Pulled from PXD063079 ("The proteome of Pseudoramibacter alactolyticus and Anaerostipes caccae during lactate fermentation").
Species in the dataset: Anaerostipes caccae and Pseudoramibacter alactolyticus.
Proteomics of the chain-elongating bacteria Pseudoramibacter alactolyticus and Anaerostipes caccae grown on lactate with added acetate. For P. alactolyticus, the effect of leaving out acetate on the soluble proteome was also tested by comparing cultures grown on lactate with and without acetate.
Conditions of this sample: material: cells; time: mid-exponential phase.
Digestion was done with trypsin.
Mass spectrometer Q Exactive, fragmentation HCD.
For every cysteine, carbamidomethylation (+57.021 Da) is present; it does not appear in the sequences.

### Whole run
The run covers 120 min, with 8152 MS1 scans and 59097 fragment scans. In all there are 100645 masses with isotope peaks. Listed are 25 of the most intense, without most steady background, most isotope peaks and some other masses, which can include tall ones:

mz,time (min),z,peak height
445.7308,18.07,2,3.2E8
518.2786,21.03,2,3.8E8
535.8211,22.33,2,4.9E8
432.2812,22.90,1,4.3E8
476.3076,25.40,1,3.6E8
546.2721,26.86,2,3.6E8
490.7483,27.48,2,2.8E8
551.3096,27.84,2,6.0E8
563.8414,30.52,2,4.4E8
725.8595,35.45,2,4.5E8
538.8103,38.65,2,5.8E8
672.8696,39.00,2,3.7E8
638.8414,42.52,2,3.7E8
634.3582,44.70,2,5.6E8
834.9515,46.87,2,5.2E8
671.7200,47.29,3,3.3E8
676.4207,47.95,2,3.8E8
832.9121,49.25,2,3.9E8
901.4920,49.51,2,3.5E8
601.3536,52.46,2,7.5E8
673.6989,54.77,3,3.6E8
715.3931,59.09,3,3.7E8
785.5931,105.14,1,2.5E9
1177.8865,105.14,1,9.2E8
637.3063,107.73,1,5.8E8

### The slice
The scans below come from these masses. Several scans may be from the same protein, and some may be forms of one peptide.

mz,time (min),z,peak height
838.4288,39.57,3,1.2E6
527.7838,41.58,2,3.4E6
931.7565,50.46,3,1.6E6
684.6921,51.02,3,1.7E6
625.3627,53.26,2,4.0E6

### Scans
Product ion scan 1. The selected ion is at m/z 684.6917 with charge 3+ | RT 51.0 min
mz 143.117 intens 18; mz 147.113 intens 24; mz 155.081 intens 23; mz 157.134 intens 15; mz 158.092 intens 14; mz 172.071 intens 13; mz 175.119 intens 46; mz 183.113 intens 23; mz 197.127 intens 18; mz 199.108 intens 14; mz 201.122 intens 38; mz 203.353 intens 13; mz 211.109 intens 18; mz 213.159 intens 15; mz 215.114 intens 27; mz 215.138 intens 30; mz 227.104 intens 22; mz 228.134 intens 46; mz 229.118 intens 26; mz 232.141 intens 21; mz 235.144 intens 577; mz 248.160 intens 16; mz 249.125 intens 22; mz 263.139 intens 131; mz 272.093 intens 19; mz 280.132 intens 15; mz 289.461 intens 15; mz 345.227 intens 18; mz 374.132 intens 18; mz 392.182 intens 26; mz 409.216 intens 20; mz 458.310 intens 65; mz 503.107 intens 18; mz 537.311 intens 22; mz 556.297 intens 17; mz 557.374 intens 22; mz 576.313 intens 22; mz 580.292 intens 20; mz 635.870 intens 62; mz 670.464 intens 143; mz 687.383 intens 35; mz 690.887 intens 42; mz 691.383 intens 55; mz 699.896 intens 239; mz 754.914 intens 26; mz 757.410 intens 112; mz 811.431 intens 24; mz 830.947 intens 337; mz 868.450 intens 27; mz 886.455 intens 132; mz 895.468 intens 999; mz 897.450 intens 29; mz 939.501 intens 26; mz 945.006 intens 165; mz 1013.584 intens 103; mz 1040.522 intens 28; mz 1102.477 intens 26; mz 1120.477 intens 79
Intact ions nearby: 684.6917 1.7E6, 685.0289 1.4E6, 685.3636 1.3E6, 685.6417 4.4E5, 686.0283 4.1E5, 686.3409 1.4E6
Likeliest peptide: YVEFDQTRPMDLVLIGR - 99%
Peak annotations:
mz 143.117 intens 18 = none; mz 147.113 intens 24 = none; mz 155.081 intens 23 = none; mz 157.134 intens 15 = none; mz 158.092 intens 14 = y1-NH3; mz 172.071 intens 13 = none; mz 175.119 intens 46 = y1; mz 183.113 intens 23 = none; mz 197.127 intens 18 = none; mz 199.108 intens 14 = none; mz 201.122 intens 38 = internal-VE-CO; mz 203.353 intens 13 = none; mz 211.109 intens 18 = internal-VE-H2O; mz 213.159 intens 15 = internal-LV; mz 215.114 intens 27 = y2-NH3; mz 215.138 intens 30 = none; mz 227.104 intens 22 = none; mz 228.134 intens 46 = none; mz 229.118 intens 26 = internal-VE; mz 232.141 intens 21 = y2; mz 235.144 intens 577 = a2; mz 248.160 intens 16 = none; mz 249.125 intens 22 = none; mz 263.139 intens 131 = b2; mz 272.093 intens 19 = none; mz 280.132 intens 15 = none; mz 289.461 intens 15 = none; mz 345.227 intens 18 = y3; mz 374.132 intens 18 = none; mz 392.182 intens 26 = b3; mz 409.216 intens 20 = none; mz 458.310 intens 65 = y4; mz 503.107 intens 18 = none; mz 537.311 intens 22 = none; mz 556.297 intens 17 = none; mz 557.374 intens 22 = y5; mz 576.313 intens 22 = none; mz 580.292 intens 20 = none; mz 635.870 intens 62 = y11 2+; mz 670.464 intens 143 = y6; mz 687.383 intens 35 = none; mz 690.887 intens 42 = y12-H2O 2+; mz 691.383 intens 55 = y12-NH3 2+; mz 699.896 intens 239 = y12 2+; mz 754.914 intens 26 = none; mz 757.410 intens 112 = y13 2+; mz 811.431 intens 24 = none; mz 830.947 intens 337 = y14 2+; mz 868.450 intens 27 = none; mz 886.455 intens 132 = y15-H2O 2+; mz 895.468 intens 999 = y15 2+; mz 897.450 intens 29 = none; mz 939.501 intens 26 = none; mz 945.006 intens 165 = y16 2+; mz 1013.584 intens 103 = y9; mz 1040.522 intens 28 = none; mz 1102.477 intens 26 = none; mz 1120.477 intens 79 = none

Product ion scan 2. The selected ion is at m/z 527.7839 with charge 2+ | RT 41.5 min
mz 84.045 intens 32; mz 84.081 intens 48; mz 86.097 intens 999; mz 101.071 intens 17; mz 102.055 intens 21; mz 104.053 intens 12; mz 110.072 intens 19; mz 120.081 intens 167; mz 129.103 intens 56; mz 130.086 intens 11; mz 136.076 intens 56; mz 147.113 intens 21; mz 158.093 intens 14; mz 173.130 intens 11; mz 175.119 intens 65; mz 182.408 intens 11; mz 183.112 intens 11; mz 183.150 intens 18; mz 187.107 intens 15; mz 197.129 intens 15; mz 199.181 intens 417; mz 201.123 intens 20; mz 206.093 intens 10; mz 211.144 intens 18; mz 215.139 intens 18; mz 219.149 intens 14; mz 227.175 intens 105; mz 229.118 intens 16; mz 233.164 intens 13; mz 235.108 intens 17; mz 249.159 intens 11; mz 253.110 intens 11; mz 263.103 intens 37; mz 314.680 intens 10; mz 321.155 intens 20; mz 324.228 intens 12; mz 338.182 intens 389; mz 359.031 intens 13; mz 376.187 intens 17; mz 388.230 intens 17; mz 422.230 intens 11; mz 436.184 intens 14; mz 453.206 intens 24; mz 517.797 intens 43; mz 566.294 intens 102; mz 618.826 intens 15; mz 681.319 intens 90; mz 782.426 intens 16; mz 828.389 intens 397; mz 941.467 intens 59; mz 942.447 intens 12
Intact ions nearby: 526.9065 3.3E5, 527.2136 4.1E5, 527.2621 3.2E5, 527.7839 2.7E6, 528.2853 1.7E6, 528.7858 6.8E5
Likeliest peptide: IIFDIDYR - 99%
Peak annotations:
mz 84.045 intens 32 = none; mz 84.081 intens 48 = none; mz 86.097 intens 999 = imm. L/I; mz 101.071 intens 17 = none; mz 102.055 intens 21 = none; mz 104.053 intens 12 = none; mz 110.072 intens 19 = none; mz 120.081 intens 167 = imm. F; mz 129.103 intens 56 = none; mz 130.086 intens 11 = none; mz 136.076 intens 56 = imm. Y; mz 147.113 intens 21 = none; mz 158.093 intens 14 = y1-NH3; mz 173.130 intens 11 = none; mz 175.119 intens 65 = y1; mz 182.408 intens 11 = none; mz 183.112 intens 11 = none; mz 183.150 intens 18 = none; mz 187.107 intens 15 = none; mz 197.129 intens 15 = none; mz 199.181 intens 417 = a2; mz 201.123 intens 20 = internal-DI-CO; mz 206.093 intens 10 = none; mz 211.144 intens 18 = none; mz 215.139 intens 18 = none; mz 219.149 intens 14 = none; mz 227.175 intens 105 = b2; mz 229.118 intens 16 = internal-DI; mz 233.164 intens 13 = none; mz 235.108 intens 17 = internal-FD-CO; mz 249.159 intens 11 = none; mz 253.110 intens 11 = none; mz 263.103 intens 37 = internal-FD; mz 314.680 intens 10 = none; mz 321.155 intens 20 = y2-NH3; mz 324.228 intens 12 = none; mz 338.182 intens 389 = y2; mz 359.031 intens 13 = none; mz 376.187 intens 17 = internal-IFD; mz 388.230 intens 17 = none; mz 422.230 intens 11 = none; mz 436.184 intens 14 = y3-NH3; mz 453.206 intens 24 = y3; mz 517.797 intens 43 = none; mz 566.294 intens 102 = y4; mz 618.826 intens 15 = none; mz 681.319 intens 90 = y5; mz 782.426 intens 16 = none; mz 828.389 intens 397 = y6; mz 941.467 intens 59 = y7; mz 942.447 intens 12 = none

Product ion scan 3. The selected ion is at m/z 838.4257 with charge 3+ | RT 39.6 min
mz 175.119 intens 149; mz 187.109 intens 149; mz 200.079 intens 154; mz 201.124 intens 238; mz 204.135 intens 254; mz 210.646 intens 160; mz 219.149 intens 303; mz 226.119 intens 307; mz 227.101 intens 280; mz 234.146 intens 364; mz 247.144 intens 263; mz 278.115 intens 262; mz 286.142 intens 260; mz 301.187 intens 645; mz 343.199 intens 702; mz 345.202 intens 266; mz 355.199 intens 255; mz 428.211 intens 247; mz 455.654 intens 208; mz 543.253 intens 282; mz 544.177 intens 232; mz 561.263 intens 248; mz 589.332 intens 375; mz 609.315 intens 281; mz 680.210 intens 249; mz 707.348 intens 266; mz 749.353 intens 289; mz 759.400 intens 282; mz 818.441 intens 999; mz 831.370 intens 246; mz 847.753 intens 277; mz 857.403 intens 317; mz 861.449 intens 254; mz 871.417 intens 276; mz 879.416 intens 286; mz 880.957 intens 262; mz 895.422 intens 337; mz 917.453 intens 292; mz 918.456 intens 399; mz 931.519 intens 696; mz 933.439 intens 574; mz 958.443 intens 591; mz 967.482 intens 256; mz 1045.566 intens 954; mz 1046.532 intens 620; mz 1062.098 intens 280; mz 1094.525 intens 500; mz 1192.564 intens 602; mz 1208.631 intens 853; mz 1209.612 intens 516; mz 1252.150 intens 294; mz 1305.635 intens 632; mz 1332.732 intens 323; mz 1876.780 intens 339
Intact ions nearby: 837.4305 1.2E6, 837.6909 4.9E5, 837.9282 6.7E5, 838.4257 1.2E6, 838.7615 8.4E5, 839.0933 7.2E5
Likeliest peptide: SATPEKDQTYALYNLTQNQLSK - 90%
Peak annotations:
mz 175.119 intens 149 = none; mz 187.109 intens 149 = none; mz 200.079 intens 154 = none; mz 201.124 intens 238 = none; mz 204.135 intens 254 = none; mz 210.646 intens 160 = none; mz 219.149 intens 303 = none; mz 226.119 intens 307 = none; mz 227.101 intens 280 = none; mz 234.146 intens 364 = y2; mz 247.144 intens 263 = none; mz 278.115 intens 262 = none; mz 286.142 intens 260 = none; mz 301.187 intens 645 = none; mz 343.199 intens 702 = internal-LTQ; mz 345.202 intens 266 = none; mz 355.199 intens 255 = internal-PEK; mz 428.211 intens 247 = none; mz 455.654 intens 208 = none; mz 543.253 intens 282 = none; mz 544.177 intens 232 = none; mz 561.263 intens 248 = b10 2+; mz 589.332 intens 375 = y5; mz 609.315 intens 281 = none; mz 680.210 intens 249 = none; mz 707.348 intens 266 = none; mz 749.353 intens 289 = none; mz 759.400 intens 282 = none; mz 818.441 intens 999 = y7; mz 831.370 intens 246 = none; mz 847.753 intens 277 = none; mz 857.403 intens 317 = b8; mz 861.449 intens 254 = none; mz 871.417 intens 276 = none; mz 879.416 intens 286 = none; mz 880.957 intens 262 = none; mz 895.422 intens 337 = none; mz 917.453 intens 292 = none; mz 918.456 intens 399 = none; mz 931.519 intens 696 = y8; mz 933.439 intens 574 = none; mz 958.443 intens 591 = b9; mz 967.482 intens 256 = none; mz 1045.566 intens 954 = y9; mz 1046.532 intens 620 = none; mz 1062.098 intens 280 = none; mz 1094.525 intens 500 = none; mz 1192.564 intens 602 = none; mz 1208.631 intens 853 = y10; mz 1209.612 intens 516 = none; mz 1252.150 intens 294 = none; mz 1305.635 intens 632 = b12; mz 1332.732 intens 323 = none; mz 1876.780 intens 339 = none

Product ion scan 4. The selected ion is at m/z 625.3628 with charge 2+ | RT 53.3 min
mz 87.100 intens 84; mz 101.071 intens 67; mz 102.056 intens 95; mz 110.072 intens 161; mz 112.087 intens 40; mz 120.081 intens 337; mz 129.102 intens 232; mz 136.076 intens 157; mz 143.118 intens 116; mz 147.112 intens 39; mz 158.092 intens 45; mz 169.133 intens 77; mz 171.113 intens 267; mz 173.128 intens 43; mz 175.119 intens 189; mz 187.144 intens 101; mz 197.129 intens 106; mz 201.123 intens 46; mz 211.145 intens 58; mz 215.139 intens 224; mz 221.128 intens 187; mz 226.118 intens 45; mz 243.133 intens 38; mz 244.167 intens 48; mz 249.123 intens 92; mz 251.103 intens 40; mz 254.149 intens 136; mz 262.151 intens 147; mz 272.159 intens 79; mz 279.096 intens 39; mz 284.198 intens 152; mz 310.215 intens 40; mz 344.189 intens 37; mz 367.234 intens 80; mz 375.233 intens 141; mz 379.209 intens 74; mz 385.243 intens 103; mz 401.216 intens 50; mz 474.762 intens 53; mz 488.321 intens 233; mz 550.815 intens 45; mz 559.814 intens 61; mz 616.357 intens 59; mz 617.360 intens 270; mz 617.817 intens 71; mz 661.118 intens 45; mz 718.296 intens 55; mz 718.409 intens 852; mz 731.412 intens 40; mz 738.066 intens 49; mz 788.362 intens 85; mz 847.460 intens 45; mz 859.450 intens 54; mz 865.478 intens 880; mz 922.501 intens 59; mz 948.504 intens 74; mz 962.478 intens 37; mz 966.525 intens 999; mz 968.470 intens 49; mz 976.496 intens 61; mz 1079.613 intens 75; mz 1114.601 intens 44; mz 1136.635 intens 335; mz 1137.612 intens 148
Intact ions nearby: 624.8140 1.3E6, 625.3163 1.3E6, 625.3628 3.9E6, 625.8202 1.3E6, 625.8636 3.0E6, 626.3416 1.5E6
Likeliest peptide: LGLTFTEILSR - 99%
Peak annotations:
mz 87.100 intens 84 = none; mz 101.071 intens 67 = none; mz 102.056 intens 95 = imm. E; mz 110.072 intens 161 = none; mz 112.087 intens 40 = imm. R-NH3; mz 120.081 intens 337 = imm. F; mz 129.102 intens 232 = none; mz 136.076 intens 157 = none; mz 143.118 intens 116 = a2; mz 147.112 intens 39 = none; mz 158.092 intens 45 = y1-NH3; mz 169.133 intens 77 = none; mz 171.113 intens 267 = b2; mz 173.128 intens 43 = internal-LS-CO; mz 175.119 intens 189 = y1; mz 187.144 intens 101 = internal-LT-CO; mz 197.129 intens 106 = internal-LT-H2O; mz 201.123 intens 46 = internal-LS; mz 211.145 intens 58 = none; mz 215.139 intens 224 = internal-LT; mz 221.128 intens 187 = internal-TF-CO; mz 226.118 intens 45 = none; mz 243.133 intens 38 = internal-EI; mz 244.167 intens 48 = none; mz 249.123 intens 92 = internal-TF; mz 251.103 intens 40 = none; mz 254.149 intens 136 = internal-GLT-H2O; mz 262.151 intens 147 = y2; mz 272.159 intens 79 = internal-GLT; mz 279.096 intens 39 = none; mz 284.198 intens 152 = b3; mz 310.215 intens 40 = none; mz 344.189 intens 37 = none; mz 367.234 intens 80 = b4-H2O; mz 375.233 intens 141 = y3; mz 379.209 intens 74 = none; mz 385.243 intens 103 = b4; mz 401.216 intens 50 = none; mz 474.762 intens 53 = y8-H2O 2+; mz 488.321 intens 233 = y4; mz 550.815 intens 45 = none; mz 559.814 intens 61 = y10-H2O 2+; mz 616.357 intens 59 = precursor-H2O 2+; mz 617.360 intens 270 = y5; mz 617.817 intens 71 = none; mz 661.118 intens 45 = none; mz 718.296 intens 55 = none; mz 718.409 intens 852 = y6; mz 731.412 intens 40 = none; mz 738.066 intens 49 = none; mz 788.362 intens 85 = none; mz 847.460 intens 45 = y7-H2O; mz 859.450 intens 54 = none; mz 865.478 intens 880 = y7; mz 922.501 intens 59 = none; mz 948.504 intens 74 = y8-H2O; mz 962.478 intens 37 = none; mz 966.525 intens 999 = y8; mz 968.470 intens 49 = none; mz 976.496 intens 61 = none; mz 1079.613 intens 75 = y9; mz 1114.601 intens 44 = none; mz 1136.635 intens 335 = y10; mz 1137.612 intens 148 = none

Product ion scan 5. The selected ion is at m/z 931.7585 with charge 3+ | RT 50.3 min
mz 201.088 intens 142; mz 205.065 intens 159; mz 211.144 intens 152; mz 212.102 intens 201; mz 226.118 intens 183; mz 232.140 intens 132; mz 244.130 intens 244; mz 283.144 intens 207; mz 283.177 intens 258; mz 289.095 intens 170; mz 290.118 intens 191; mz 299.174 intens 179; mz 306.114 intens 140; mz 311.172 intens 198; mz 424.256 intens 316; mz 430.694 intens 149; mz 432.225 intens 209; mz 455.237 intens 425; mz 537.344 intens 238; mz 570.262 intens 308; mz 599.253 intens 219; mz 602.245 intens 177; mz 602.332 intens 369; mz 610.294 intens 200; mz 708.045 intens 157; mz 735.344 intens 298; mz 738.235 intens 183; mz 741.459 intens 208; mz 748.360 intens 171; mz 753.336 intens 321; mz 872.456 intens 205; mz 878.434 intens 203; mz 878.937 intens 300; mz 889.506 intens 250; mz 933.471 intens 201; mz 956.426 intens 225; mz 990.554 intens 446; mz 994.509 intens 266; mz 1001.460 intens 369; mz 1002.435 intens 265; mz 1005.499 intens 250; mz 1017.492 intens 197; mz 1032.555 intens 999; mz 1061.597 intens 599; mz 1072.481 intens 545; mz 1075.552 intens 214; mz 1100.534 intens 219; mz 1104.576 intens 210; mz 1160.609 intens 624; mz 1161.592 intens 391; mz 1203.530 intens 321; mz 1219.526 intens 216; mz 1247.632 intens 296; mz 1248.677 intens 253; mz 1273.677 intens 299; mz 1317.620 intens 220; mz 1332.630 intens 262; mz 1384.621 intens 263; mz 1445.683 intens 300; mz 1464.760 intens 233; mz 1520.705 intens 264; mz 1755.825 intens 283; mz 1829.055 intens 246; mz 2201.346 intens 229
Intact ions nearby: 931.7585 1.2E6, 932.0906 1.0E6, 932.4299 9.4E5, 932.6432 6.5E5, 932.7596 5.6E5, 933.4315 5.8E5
Likeliest peptide: no confident match

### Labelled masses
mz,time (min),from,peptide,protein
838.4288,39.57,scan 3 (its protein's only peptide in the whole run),SATPEKDQTYALYNLTQNQLSK,mnmA (rests on one peptide)
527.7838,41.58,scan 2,IIFDIDYR,iolC
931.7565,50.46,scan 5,unlabelled,-
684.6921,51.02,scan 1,YVEFDQTRPMDLVLIGR,iolC
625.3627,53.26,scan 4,LGLTFTEILSR,iolC

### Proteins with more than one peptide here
- Scans 1, 2 and 4: 3 peptides of 5-dehydro-2-deoxygluconokinase (iolC, B0MIN0, Anaerostipes caccae). These scans cover residues 12-28, 108-118 and 181-188 of its 347 residues.